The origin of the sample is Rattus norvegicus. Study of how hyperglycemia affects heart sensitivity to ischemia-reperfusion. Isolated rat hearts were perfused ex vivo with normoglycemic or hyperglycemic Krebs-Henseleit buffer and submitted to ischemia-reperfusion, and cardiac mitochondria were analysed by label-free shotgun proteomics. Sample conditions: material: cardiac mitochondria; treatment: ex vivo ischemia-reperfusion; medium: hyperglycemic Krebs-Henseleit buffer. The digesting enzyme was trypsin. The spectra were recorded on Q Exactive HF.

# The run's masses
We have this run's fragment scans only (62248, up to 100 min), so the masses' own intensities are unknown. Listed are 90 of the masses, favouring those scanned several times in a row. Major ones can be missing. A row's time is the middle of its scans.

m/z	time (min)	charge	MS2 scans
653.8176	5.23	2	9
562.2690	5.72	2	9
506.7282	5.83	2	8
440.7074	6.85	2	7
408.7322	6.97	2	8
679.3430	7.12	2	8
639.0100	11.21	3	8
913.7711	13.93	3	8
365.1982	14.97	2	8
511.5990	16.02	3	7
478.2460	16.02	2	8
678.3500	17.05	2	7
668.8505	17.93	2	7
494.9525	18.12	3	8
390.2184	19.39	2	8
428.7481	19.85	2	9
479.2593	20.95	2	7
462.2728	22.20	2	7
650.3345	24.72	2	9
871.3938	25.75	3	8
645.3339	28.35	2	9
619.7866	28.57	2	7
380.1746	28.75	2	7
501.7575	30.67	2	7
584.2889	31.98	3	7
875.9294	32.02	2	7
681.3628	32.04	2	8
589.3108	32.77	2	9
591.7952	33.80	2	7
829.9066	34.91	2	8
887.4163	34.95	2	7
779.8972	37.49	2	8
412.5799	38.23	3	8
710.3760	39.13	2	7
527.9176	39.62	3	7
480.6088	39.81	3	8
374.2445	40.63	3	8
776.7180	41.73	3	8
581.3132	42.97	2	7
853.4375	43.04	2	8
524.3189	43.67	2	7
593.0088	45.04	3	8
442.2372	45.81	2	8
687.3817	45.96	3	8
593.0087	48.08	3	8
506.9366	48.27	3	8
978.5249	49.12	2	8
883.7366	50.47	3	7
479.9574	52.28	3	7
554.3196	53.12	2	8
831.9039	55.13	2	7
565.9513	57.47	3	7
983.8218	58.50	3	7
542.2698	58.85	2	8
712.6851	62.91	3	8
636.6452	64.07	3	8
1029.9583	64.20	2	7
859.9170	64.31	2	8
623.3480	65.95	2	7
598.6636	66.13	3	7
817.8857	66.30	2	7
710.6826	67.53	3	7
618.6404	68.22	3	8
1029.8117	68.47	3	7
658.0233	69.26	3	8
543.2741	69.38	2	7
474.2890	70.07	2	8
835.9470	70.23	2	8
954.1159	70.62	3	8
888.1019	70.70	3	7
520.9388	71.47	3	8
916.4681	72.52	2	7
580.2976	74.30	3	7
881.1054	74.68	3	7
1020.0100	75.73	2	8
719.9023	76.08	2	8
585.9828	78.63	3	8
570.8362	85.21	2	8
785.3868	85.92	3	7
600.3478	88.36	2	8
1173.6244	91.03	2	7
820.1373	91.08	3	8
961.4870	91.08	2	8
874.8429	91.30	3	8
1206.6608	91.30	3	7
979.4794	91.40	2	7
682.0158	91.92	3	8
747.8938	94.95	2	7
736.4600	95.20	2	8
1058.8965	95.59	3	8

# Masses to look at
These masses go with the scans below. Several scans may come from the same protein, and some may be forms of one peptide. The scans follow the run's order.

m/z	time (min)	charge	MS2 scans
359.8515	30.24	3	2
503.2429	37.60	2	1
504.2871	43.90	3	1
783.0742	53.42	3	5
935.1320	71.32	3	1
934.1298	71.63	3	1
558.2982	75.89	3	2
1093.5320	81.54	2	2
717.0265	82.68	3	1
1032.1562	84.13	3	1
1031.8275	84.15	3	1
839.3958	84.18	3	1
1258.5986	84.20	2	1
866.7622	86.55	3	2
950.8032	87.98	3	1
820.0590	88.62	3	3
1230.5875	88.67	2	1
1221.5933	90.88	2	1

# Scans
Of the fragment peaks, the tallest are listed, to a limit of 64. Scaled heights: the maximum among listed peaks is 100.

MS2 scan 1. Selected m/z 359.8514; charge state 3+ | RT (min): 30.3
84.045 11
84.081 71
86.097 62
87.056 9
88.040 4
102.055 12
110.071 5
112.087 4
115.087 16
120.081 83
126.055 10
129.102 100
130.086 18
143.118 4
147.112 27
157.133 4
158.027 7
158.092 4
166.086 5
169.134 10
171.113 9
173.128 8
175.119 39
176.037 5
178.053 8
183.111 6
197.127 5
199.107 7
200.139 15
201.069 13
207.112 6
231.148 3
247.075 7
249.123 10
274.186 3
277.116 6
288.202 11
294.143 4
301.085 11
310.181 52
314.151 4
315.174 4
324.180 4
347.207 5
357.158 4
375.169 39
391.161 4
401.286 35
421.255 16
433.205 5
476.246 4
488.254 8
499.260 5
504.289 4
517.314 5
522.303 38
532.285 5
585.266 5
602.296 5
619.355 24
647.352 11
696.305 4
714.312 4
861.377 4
Peak labels: 147.112 -> y1 +K, 375.169 -> y2 +C[Nethylmaleimide], 488.254 -> y3 +L, 602.296 -> y4 +N, 200.139 -> b2 +AK, 347.207 -> b3 +F, 476.246 -> b4 +E, 129.102 -> y1-H2O, 130.086 -> y1-NH3, 357.158 -> y2-H2O, 585.266 -> y4-NH3, 714.312 -> y5-NH3, 861.377 -> y6-NH3, 183.111 -> b2-NH3, 391.161 -> int(FEN), 84.045 -> imm E-H2O, 84.081 -> imm K-NH3, 86.097 -> imm L/I, 87.056 -> imm N, 102.055 -> imm E, 120.081 -> imm F
Peptide call: AKFENLC[Nethylmaleimide]K (99%)

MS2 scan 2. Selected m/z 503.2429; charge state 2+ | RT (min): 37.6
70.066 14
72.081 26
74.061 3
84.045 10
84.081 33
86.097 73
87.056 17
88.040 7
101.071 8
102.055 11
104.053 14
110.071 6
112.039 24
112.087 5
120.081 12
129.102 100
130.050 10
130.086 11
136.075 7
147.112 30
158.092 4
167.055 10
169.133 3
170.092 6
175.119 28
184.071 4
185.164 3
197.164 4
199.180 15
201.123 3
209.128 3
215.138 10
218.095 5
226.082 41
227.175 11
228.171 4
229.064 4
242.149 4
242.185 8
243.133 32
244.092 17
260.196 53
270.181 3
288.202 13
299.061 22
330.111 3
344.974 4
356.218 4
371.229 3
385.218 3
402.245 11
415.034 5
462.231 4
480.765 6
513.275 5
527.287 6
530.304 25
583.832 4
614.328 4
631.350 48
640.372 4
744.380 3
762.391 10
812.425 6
Peak labels: 175.119 -> y1 +R, 288.202 -> y2 +L, 402.245 -> y3 +N, 530.304 -> y4 +Q, 631.350 -> y5 +T, 762.391 -> y6 +M, 130.050 -> b1 +[Acetyl]-S, 244.092 -> b2 +N, 158.092 -> y1-NH3, 385.218 -> y3-NH3, 513.275 -> y4-NH3, 614.328 -> y5-NH3, 744.380 -> y6-H2O, 226.082 -> b2-H2O, 102.055 -> a1, 74.061 -> imm T, 84.045 -> imm Q-NH3, 86.097 -> imm L/I, 87.056 -> imm N, 101.071 -> imm Q, 104.053 -> imm M, 112.087 -> imm R-NH3
Peptide call: [Acetyl]-SNMTQNLR (99%)

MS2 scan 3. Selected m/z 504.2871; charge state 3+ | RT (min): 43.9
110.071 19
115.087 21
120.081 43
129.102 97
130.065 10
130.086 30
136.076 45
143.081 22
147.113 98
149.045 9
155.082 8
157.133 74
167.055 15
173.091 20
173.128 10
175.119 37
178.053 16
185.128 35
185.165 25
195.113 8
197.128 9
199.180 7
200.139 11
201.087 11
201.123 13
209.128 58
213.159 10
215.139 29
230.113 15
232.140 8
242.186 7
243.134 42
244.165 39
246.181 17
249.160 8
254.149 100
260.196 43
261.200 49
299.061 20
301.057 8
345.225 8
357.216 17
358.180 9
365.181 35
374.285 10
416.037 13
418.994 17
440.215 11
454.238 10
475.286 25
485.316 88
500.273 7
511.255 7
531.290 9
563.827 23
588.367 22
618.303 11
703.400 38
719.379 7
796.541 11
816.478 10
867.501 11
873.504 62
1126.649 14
Peak labels: nothing assigned
Peptide call: unidentified

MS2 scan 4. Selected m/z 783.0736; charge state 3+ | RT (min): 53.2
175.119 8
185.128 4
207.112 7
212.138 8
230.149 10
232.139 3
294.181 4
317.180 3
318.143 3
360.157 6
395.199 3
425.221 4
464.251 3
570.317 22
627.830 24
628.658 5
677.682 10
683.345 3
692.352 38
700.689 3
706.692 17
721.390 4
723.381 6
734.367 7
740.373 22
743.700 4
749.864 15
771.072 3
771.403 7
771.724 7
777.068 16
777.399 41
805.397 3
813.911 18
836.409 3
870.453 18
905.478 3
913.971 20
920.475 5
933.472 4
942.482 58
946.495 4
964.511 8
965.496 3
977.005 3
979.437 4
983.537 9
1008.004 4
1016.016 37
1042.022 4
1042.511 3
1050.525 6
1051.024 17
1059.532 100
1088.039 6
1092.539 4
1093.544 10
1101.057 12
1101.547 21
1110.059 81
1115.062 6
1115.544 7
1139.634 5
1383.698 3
Peak labels: nothing assigned
Peptide call: unknown

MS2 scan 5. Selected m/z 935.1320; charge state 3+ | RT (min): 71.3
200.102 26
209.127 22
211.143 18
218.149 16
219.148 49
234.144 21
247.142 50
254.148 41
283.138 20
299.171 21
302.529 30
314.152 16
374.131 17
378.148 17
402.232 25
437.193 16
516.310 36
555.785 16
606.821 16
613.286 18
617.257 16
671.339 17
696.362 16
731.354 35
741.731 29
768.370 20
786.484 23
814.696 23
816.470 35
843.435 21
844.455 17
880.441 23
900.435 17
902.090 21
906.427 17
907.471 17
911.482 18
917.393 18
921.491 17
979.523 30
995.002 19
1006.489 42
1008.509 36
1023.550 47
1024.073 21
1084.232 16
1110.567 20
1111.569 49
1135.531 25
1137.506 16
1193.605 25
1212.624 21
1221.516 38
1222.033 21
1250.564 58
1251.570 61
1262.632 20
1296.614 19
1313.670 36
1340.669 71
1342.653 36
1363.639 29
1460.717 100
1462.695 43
Peak labels: 516.310 -> y4, 843.435 -> y6 +C[Nethylmaleimide]V, 1006.489 -> y7 +Y, 1135.531 -> y8 +E, 1250.564 -> y9 +D, 1363.639 -> y10 +I, 1460.717 -> y11 +P, 816.470 -> b7, 979.523 -> b8 +Y, 1110.567 -> b9 +M, 555.785 -> b9 2+, 1340.669 -> b11 +TE, 1193.605 -> b10-H2O, 1111.569 -> b9 iso1, 1251.570 -> y9 iso1
Peptide call: KRGFEVVYMTEPIDEYC[Nethylmaleimide]VQQLK selected as M+3 (90%)

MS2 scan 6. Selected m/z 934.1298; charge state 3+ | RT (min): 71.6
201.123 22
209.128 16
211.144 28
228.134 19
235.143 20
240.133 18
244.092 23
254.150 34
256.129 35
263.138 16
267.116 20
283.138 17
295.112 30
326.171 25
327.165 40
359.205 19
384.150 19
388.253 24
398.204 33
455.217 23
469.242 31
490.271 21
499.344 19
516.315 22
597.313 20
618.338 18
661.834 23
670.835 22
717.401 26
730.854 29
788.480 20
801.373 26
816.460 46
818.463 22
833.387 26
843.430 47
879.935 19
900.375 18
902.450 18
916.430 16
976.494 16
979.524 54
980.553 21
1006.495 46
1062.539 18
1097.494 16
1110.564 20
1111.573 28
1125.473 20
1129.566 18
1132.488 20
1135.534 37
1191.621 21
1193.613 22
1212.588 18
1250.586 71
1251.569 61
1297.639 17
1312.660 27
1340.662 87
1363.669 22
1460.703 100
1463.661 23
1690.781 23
Peak labels: 388.253 -> y3 +QLK, 516.315 -> y4 +Q, 843.430 -> y6 +C[Nethylmaleimide]V, 1006.495 -> y7 +Y, 1135.534 -> y8 +E, 1250.586 -> y9 +D, 1363.669 -> y10 +I, 1460.703 -> y11 +P, 730.854 -> y11 2+, 1690.781 -> y13 +TE, 618.338 -> b5, 717.401 -> b6 +V, 359.205 -> b6 2+, 816.460 -> b7 +V, 979.524 -> b8 +Y, 490.271 -> b8 2+, 1110.564 -> b9 +M, 1340.662 -> b11 +TE, 670.835 -> b11 2+, 1193.613 -> b10-H2O, 597.313 -> b10-H2O 2+, 661.834 -> b11-H2O 2+, 1312.660 -> a11, 211.144 -> int(PI), 228.134 -> int(VQ), 235.143 -> int(VY-CO), 263.138 -> int(VY), 267.116 -> int(YM-CO), 295.112 -> int(YM), 326.171 -> int(PID)
Peptide call: KRGFEVVYMTEPIDEYC[Nethylmaleimide]VQQLK (99%)

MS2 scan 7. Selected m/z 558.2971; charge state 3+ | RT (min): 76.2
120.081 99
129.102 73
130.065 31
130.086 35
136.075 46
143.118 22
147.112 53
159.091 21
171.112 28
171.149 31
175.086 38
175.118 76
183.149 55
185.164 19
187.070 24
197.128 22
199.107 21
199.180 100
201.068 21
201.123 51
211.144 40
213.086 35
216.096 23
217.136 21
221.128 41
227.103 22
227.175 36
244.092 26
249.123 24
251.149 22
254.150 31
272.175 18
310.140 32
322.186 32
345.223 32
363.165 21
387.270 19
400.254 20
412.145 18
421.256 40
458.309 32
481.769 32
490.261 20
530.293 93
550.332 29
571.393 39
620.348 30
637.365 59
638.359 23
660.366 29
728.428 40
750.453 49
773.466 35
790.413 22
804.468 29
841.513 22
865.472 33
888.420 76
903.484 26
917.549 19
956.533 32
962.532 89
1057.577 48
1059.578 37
Peak labels: nothing assigned
Peptide call: unassigned

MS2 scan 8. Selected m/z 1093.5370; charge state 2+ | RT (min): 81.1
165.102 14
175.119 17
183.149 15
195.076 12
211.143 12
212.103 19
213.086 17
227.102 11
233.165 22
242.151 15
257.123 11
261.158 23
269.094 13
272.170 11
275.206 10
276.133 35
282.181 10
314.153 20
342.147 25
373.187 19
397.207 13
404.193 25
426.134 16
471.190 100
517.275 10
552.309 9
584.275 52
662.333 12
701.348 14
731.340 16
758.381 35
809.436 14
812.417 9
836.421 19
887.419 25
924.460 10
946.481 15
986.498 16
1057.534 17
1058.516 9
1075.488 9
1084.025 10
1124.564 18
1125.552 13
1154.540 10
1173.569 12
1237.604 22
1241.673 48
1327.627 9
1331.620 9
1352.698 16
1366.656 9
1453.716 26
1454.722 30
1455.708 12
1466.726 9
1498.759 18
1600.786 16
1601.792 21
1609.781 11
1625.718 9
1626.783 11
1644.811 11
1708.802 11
Peak labels: 275.206 -> y2 +KK, 552.309 -> y4 +NY, 809.436 -> y6 +KE, 1124.564 -> y9 +AED, 1453.716 -> y12 +SEL, 1600.786 -> y13 +F, 342.147 -> b2 +C[Nethylmaleimide]L, 471.190 -> b3 +E, 584.275 -> b4 +L, 731.340 -> b5 +F, 314.153 -> a2, 1084.025 -> precursor-NH3 2+, 1454.722 -> y12 iso1, 1601.792 -> y13 iso1
Peptide call: C[Nethylmaleimide]LELFSELAEDKENYKK selected as M+2 (99%)

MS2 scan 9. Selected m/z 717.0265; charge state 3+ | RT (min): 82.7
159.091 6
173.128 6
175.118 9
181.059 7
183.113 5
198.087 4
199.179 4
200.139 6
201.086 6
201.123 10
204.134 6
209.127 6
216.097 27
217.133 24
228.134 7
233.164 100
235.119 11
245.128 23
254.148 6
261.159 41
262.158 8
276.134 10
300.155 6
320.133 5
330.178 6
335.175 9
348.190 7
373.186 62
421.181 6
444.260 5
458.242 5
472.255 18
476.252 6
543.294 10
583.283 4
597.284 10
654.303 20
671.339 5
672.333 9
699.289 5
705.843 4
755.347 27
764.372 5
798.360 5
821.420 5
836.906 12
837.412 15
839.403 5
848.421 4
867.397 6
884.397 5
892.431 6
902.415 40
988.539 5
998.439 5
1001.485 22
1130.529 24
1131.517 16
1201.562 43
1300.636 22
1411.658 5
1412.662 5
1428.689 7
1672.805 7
Peak labels: nothing assigned
Peptide call: no confident match

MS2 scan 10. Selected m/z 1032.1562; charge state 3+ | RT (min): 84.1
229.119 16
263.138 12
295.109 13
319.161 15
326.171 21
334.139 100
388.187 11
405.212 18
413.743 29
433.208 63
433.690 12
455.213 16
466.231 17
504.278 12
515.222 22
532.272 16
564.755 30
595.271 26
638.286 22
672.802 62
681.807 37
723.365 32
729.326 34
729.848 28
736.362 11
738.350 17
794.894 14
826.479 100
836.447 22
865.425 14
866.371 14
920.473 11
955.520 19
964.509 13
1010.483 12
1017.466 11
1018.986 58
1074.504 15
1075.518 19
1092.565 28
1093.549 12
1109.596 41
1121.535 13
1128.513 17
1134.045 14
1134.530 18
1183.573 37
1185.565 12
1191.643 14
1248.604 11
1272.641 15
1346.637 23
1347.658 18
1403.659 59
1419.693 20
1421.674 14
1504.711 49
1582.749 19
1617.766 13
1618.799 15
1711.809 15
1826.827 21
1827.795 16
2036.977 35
Peak labels: 319.161 -> y3 +DGK, 466.231 -> y4 +F, 595.271 -> y5 +E, 723.365 -> y6 +K, 836.447 -> y7 +L, 964.509 -> y8 +Q, 1092.565 -> y9 +Q, 1191.643 -> y10 +V, 1419.693 -> y11 +C[Nethylmaleimide], 1582.749 -> y12 +Y, 1711.809 -> y13 +E, 1826.827 -> y14 +D, 2036.977 -> y16 +PI, 1018.986 -> y16 2+, 1134.045 -> y18 2+ +TE, 334.139 -> b3 +GFE, 433.208 -> b4 +V, 532.272 -> b5 +V, 1010.483 -> y16-NH3 2+, 1074.504 -> y17-H2O 2+, 1248.604 -> b11-H2O, 405.212 -> a4, 504.278 -> a5, 326.171 -> int(PID), 455.213 -> int(EPID)
Peptide call: GFEVVYMTEPIDEYC[Nethylmaleimide]VQQLKEFDGK selected as M+2 (99%)

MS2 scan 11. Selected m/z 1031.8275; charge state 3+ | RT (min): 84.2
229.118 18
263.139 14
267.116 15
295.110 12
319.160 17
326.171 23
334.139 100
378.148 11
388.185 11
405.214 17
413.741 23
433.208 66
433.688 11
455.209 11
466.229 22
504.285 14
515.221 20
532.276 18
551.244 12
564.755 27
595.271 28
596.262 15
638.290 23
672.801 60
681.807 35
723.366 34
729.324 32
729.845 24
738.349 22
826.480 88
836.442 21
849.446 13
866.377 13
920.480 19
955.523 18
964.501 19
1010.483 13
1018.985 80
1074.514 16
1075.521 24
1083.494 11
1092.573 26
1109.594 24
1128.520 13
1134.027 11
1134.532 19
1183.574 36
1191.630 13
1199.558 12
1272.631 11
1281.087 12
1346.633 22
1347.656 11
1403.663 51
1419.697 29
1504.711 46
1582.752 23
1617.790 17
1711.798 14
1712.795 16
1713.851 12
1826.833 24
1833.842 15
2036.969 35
Peak labels: 319.160 -> y3 +DGK, 466.229 -> y4 +F, 595.271 -> y5 +E, 723.366 -> y6 +K, 836.442 -> y7 +L, 964.501 -> y8 +Q, 1092.573 -> y9 +Q, 1191.630 -> y10 +V, 1419.697 -> y11 +C[Nethylmaleimide], 1582.752 -> y12 +Y, 1711.798 -> y13 +E, 1826.833 -> y14 +D, 2036.969 -> y16 +PI, 1018.985 -> y16 2+, 1083.494 -> y17 2+ +E, 1134.027 -> y18 2+ +T, 1199.558 -> y19 2+ +M, 1281.087 -> y20 2+ +Y, 334.139 -> b3 +GFE, 433.208 -> b4 +V, 532.276 -> b5 +V, 1075.521 -> y9-NH3, 1010.483 -> y16-NH3 2+, 1074.514 -> y17-H2O 2+, 405.214 -> a4, 504.285 -> a5, 229.118 -> int(EV), 263.139 -> int(VY), 267.116 -> int(YM-CO), 295.110 -> int(YM), 326.171 -> int(PID), 1134.532 -> y18 2+ iso1, 1712.795 -> y13 iso1
Peptide call: GFEVVYMTEPIDEYC[Nethylmaleimide]VQQLKEFDGK selected as M+1 (90%)

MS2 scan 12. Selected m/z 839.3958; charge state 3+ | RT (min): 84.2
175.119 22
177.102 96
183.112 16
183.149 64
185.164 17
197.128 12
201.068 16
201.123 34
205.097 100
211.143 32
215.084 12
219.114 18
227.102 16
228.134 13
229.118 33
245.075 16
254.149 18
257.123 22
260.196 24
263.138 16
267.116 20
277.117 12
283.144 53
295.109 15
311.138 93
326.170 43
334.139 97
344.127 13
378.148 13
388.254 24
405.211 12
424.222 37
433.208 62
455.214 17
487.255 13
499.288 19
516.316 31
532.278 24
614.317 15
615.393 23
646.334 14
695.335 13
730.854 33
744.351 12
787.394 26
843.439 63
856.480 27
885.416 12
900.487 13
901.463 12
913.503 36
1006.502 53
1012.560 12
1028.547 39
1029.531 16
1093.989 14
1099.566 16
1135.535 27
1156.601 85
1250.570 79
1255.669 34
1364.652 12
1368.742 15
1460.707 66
Relative to scan 6, this peptide measures about 284.20 Da lighter. Recurring here: scan 6's y3, y4, y6, y7, y8, y9, y11 and y11 2+. Shifted by that mass: that scan's b5 to 334.139 (b3 here), b6 to 433.208 (b4 here), b8 to 695.335 (b6 here).
Peak labels: 260.196 -> y2 +LK, 388.254 -> y3 +Q, 516.316 -> y4 +Q, 843.439 -> y6 +C[Nethylmaleimide]V, 1006.502 -> y7 +Y, 1135.535 -> y8 +E, 1250.570 -> y9 +D, 1460.707 -> y11 +PI, 730.854 -> y11 2+, 205.097 -> b2 +GF, 334.139 -> b3 +E, 433.208 -> b4 +V, 532.278 -> b5 +V, 695.335 -> b6 +Y, 499.288 -> y4-NH3, 177.102 -> a2, 405.211 -> a4, 183.149 -> int(PI-CO), 201.123 -> int(EV-CO), 211.143 -> int(PI), 227.102 -> int(EP), 228.134 -> int(VQ), 229.118 -> int(EV), 245.075 -> int(DE), 257.123 -> int(QQ), 263.138 -> int(VY), 267.116 -> int(YM-CO), 277.117 -> int(FE), 295.109 -> int(YM), 326.170 -> int(PID), 455.214 -> int(EPID)
Peptide call: GFEVVYMTEPIDEYC[Nethylmaleimide]VQQLK (99%)

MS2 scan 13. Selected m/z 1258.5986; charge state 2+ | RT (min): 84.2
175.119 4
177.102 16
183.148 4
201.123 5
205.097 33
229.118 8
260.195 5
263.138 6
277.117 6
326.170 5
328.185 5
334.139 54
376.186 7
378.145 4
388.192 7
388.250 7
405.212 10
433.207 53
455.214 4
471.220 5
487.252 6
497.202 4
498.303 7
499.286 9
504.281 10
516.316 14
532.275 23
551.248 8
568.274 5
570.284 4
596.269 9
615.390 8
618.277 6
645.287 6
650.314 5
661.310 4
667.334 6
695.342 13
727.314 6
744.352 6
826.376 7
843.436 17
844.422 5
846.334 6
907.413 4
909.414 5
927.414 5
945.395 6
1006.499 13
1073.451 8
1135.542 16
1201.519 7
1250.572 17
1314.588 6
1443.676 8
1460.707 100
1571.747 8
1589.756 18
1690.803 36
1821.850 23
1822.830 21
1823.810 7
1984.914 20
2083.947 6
The same neutral mass as scan 12, in a different charge state and at about the same time. Shared peaks include scan 12's y2, y3, y4, y6, y7, y8, y9 and y11.
Peak labels: 260.195 -> y2 +LK, 388.250 -> y3 +Q, 516.316 -> y4 +Q, 615.390 -> y5 +V, 843.436 -> y6 +C[Nethylmaleimide], 1006.499 -> y7 +Y, 1135.542 -> y8 +E, 1250.572 -> y9 +D, 1460.707 -> y11 +PI, 1589.756 -> y12 +E, 1690.803 -> y13 +T, 1821.850 -> y14 +M, 1984.914 -> y15 +Y, 2083.947 -> y16 +V, 205.097 -> b2 +GF, 334.139 -> b3 +E, 433.207 -> b4 +V, 532.275 -> b5 +V, 695.342 -> b6 +Y, 826.376 -> b7 +M, 927.414 -> b8 +T, 498.303 -> y4-H2O, 499.286 -> y4-NH3, 1443.676 -> y11-NH3, 1571.747 -> y12-H2O, 909.414 -> b8-H2O, 177.102 -> a2, 405.212 -> a4, 504.281 -> a5, 201.123 -> int(EV-CO), 229.118 -> int(EV), 263.138 -> int(VY), 277.117 -> int(FE), 326.170 -> int(PID), 328.185 -> int(EVV), 376.186 -> int(FEV), 455.214 -> int(EPID), 618.277 -> int(PIDEY), 846.334 -> int(PIDEYC[Nethylmaleimide])
Peptide call: GFEVVYMTEPIDEYC[Nethylmaleimide]VQQLK (90%)

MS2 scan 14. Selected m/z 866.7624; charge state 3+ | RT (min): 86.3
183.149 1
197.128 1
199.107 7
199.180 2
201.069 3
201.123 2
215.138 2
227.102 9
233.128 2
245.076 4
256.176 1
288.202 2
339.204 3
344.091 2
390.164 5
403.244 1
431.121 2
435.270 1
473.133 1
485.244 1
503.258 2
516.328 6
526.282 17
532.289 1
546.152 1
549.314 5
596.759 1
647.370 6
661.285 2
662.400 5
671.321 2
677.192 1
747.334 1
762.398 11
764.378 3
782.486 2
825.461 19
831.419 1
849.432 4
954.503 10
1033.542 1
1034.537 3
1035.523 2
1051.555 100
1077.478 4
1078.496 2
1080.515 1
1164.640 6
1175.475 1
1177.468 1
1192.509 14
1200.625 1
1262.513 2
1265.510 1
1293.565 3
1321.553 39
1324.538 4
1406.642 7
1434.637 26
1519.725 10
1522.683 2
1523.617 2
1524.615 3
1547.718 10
Peak labels: 288.202 -> y2 +IR, 435.270 -> y3 +F, 549.314 -> y4 +N, 662.400 -> y5 +L, 825.461 -> y6 +Y, 954.503 -> y7 +E, 1051.555 -> y8 +P, 526.282 -> y8 2+, 1164.640 -> y9 +I, 256.176 -> b2 +RV, 403.244 -> b3 +F, 516.328 -> b4 +I, 647.370 -> b5 +M, 762.398 -> b6 +D, 849.432 -> b7 +S, 1077.478 -> b8 +C[Nethylmaleimide], 1192.509 -> b9 +D, 596.759 -> b9 2+, 1321.553 -> b10 +E, 661.285 -> b10 2+, 1434.637 -> b11 +L, 1547.718 -> b12 +I, 532.289 -> y4-NH3, 1033.542 -> y8-H2O, 1034.537 -> y8-NH3, 831.419 -> b7-H2O, 1175.475 -> b9-NH3, 1293.565 -> a10, 1406.642 -> a11, 1519.725 -> a12, 199.107 -> int(PE-CO), 227.102 -> int(PE), 245.076 -> int(DE), 344.091 -> int(C[Nethylmaleimide]D), 390.164 -> int(PEY), 431.121 -> int(DSC[Nethylmaleimide]), 473.133 -> int(C[Nethylmaleimide]DE), 546.152 -> int(DSC[Nethylmaleimide]D)
Peptide call: RVFIMDSC[Nethylmaleimide]DELIPEYLNFIR (99%)

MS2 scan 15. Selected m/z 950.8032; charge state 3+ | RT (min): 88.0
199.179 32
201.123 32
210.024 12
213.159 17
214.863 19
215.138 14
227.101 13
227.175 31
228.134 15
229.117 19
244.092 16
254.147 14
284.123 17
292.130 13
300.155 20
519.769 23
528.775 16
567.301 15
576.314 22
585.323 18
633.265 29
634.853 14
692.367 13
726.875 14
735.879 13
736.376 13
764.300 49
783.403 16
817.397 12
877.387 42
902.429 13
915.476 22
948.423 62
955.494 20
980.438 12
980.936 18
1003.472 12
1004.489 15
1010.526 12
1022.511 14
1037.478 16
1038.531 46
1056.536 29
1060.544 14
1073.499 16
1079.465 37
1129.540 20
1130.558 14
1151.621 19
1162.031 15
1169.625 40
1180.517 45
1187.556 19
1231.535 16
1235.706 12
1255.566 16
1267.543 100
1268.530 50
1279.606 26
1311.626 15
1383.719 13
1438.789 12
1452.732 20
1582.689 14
Peak labels: 633.265 -> y4, 764.300 -> y5 +M, 877.387 -> y6 +L, 948.423 -> y7 +A, 1079.465 -> y8 +M, 1180.517 -> y9 +T, 1267.543 -> y10 +S, 1582.689 -> y13 +DSI, 783.403 -> b8, 955.494 -> b10 +TA, 1056.536 -> b11 +T, 528.775 -> b11 2+, 1169.625 -> b12 +L, 585.323 -> b12 2+, 634.853 -> b13 2+ +V, 1383.719 -> b14 +D, 692.367 -> b14 2+, 735.879 -> b15 2+ +S, 1038.531 -> b11-H2O, 519.769 -> b11-H2O 2+, 1151.621 -> b12-H2O, 576.314 -> b12-H2O 2+, 1452.732 -> b15-H2O, 726.875 -> b15-H2O 2+, 201.123 -> int(SI), 213.159 -> int(LV), 215.138 -> int(TL), 228.134 -> int(GGL), 736.376 -> b15 2+ iso1
Peptide call: FGTLHGGLTATLVDSISTMALMC[Nethylmaleimide]TER (99%)

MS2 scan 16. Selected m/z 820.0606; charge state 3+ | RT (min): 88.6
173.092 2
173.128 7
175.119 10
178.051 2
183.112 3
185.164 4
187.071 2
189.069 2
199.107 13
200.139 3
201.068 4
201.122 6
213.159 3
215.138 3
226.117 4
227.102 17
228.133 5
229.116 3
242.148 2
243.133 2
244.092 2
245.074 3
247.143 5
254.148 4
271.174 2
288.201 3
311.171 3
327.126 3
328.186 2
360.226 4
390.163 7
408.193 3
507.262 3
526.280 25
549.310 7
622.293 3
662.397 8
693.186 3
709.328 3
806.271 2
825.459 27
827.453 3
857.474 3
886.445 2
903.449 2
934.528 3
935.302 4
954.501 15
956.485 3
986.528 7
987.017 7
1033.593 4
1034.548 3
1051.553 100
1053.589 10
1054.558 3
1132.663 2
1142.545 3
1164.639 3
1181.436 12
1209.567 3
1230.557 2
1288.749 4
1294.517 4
Relative to scan 14, the neutral mass is about 140.11 Da lighter. The peaks in common include scan 14's y2, y4, y5, y6, y7, y8, y8 2+ and y9. Moved by the same mass: that scan's b5 to 507.262 (b4 here), b6 to 622.293 (b5 here), b7 to 709.328 (b6 here), b10 to 1181.436 (b9 here), b11 to 1294.517 (b10 here).
Peak labels: 175.119 -> y1 +R, 288.201 -> y2 +I, 549.310 -> y4 +NF, 662.397 -> y5 +L, 825.459 -> y6 +Y, 954.501 -> y7 +E, 1051.553 -> y8 +P, 526.280 -> y8 2+, 1164.639 -> y9 +I, 247.143 -> b2 +VF, 360.226 -> b3 +I, 507.262 -> b4 +M[Oxidation], 622.293 -> b5 +D, 709.328 -> b6 +S, 1181.436 -> b9 +C[Nethylmaleimide]DE, 1294.517 -> b10 +L, 271.174 -> y2-NH3, 199.107 -> int(PE-CO), 200.139 -> int(LN-CO), 215.138 -> int(EL-CO), 227.102 -> int(PE), 228.133 -> int(LN), 243.133 -> int(EL), 245.074 -> int(DE), 390.163 -> int(PEY), 408.193 -> int(FIM[Oxidation])
Peptide call: VFIM[Oxidation]DSC[Nethylmaleimide]DELIPEYLNFIR (99%)

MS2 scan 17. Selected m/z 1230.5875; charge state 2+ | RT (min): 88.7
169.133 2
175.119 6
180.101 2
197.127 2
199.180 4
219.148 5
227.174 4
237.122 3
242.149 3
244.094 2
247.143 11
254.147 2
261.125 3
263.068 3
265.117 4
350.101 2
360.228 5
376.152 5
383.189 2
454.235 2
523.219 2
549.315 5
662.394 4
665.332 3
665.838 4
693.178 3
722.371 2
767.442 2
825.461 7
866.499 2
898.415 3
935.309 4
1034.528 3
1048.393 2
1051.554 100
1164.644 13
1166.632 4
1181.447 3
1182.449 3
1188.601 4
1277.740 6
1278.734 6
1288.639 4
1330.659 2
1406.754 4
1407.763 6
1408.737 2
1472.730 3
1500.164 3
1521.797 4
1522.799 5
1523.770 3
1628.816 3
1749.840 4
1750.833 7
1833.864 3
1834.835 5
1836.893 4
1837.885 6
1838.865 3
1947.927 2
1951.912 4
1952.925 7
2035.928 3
Peak labels: 175.119 -> y1 +R, 549.315 -> y4 +NFI, 662.394 -> y5 +L, 825.461 -> y6 +Y, 1051.554 -> y8 +PE, 1164.644 -> y9 +I, 1277.740 -> y10 +L, 1406.754 -> y11 +E, 1521.797 -> y12 +D, 1749.840 -> y13 +C[Nethylmaleimide], 1836.893 -> y14 +S, 1951.912 -> y15 +D, 247.143 -> b2 +VF, 360.228 -> b3 +I, 1181.447 -> b9, 1034.528 -> y8-NH3, 219.148 -> a2, 199.180 -> int(LI-CO), 227.174 -> int(LI), 261.125 -> int(IM[Oxidation]), 263.068 -> int(M[Oxidation]D), 350.101 -> int(M[Oxidation]DS), 376.152 -> int(IM[Oxidation]D), 523.219 -> int(FIM[Oxidation]D), 1182.449 -> b9 iso1, 1278.734 -> y10 iso1, 1407.763 -> y11 iso1, 1522.799 -> y12 iso1, 1750.833 -> y13 iso1, 1837.885 -> y14 iso1, 1952.925 -> y15 iso1
Peptide call: VFIM[Oxidation]DSC[Nethylmaleimide]DELIPEYLNFIR selected as M+2 (99%)

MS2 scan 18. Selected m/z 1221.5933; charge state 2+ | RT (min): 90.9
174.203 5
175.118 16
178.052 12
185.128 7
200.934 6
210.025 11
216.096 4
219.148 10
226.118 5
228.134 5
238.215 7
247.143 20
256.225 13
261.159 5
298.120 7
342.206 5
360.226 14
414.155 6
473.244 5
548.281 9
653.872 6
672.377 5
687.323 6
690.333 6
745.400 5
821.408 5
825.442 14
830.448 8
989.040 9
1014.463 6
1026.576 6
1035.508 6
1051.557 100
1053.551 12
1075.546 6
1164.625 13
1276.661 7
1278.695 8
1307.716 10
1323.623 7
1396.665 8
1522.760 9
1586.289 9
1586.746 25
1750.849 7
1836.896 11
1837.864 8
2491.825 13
Compared with scan 16, the neutral mass is about 15.99 Da lighter. The peaks in common include that scan's b2, b3, y1, y8 and y9.
Peak labels: 175.118 -> y1 +R, 1051.557 -> y8, 1164.625 -> y9 +I, 1836.896 -> y14, 247.143 -> b2 +VF, 360.226 -> b3 +I, 219.148 -> a2
Peptide call: VFIMDSC[Nethylmaleimide]DELIPEYLNFIR (90%)

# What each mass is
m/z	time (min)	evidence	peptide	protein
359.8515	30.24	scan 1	AKFENLC[Nethylmaleimide]K	Hsp90ab1
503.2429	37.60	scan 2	[Acetyl]-SNMTQNLR	Acot13
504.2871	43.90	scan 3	not assigned	-
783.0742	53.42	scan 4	not assigned	-
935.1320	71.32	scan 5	KRGFEVVYMTEPIDEYC[Nethylmaleimide]VQQLK selected as M+3	Hsp90ab1
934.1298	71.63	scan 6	KRGFEVVYMTEPIDEYC[Nethylmaleimide]VQQLK	Hsp90ab1
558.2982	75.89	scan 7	not assigned	-
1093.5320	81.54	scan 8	C[Nethylmaleimide]LELFSELAEDKENYKK selected as M+2	Hsp90ab1
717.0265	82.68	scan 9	not assigned	-
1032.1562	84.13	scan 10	GFEVVYMTEPIDEYC[Nethylmaleimide]VQQLKEFDGK selected as M+2	Hsp90ab1
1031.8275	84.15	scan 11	GFEVVYMTEPIDEYC[Nethylmaleimide]VQQLKEFDGK selected as M+1	Hsp90ab1
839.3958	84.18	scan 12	GFEVVYMTEPIDEYC[Nethylmaleimide]VQQLK	Hsp90ab1
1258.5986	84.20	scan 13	GFEVVYMTEPIDEYC[Nethylmaleimide]VQQLK	Hsp90ab1
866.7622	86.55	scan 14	RVFIMDSC[Nethylmaleimide]DELIPEYLNFIR	Hsp90ab1
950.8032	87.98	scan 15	FGTLHGGLTATLVDSISTMALMC[Nethylmaleimide]TER	Acot13
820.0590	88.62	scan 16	VFIM[Oxidation]DSC[Nethylmaleimide]DELIPEYLNFIR	Hsp90ab1
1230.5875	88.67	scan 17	VFIM[Oxidation]DSC[Nethylmaleimide]DELIPEYLNFIR selected as M+2	Hsp90ab1
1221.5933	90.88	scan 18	VFIMDSC[Nethylmaleimide]DELIPEYLNFIR	Hsp90ab1

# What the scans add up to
- Scans 1, 5, 6, 8, 10, 11, 12, 13, 14, 16, 17 and 18: 7 peptides of Heat shock protein HSP 90-beta (Hsp90ab1, P34058). These scans cover residues 359-378, 412-428, 505-531 and 558-565 of its 724 residues.
- Scans 2 and 15: 2 peptides of Acyl-coenzyme A thioesterase 13 (Acot13, A6KLF5). These scans cover residues 2-9 and 52-77 of its 140 residues.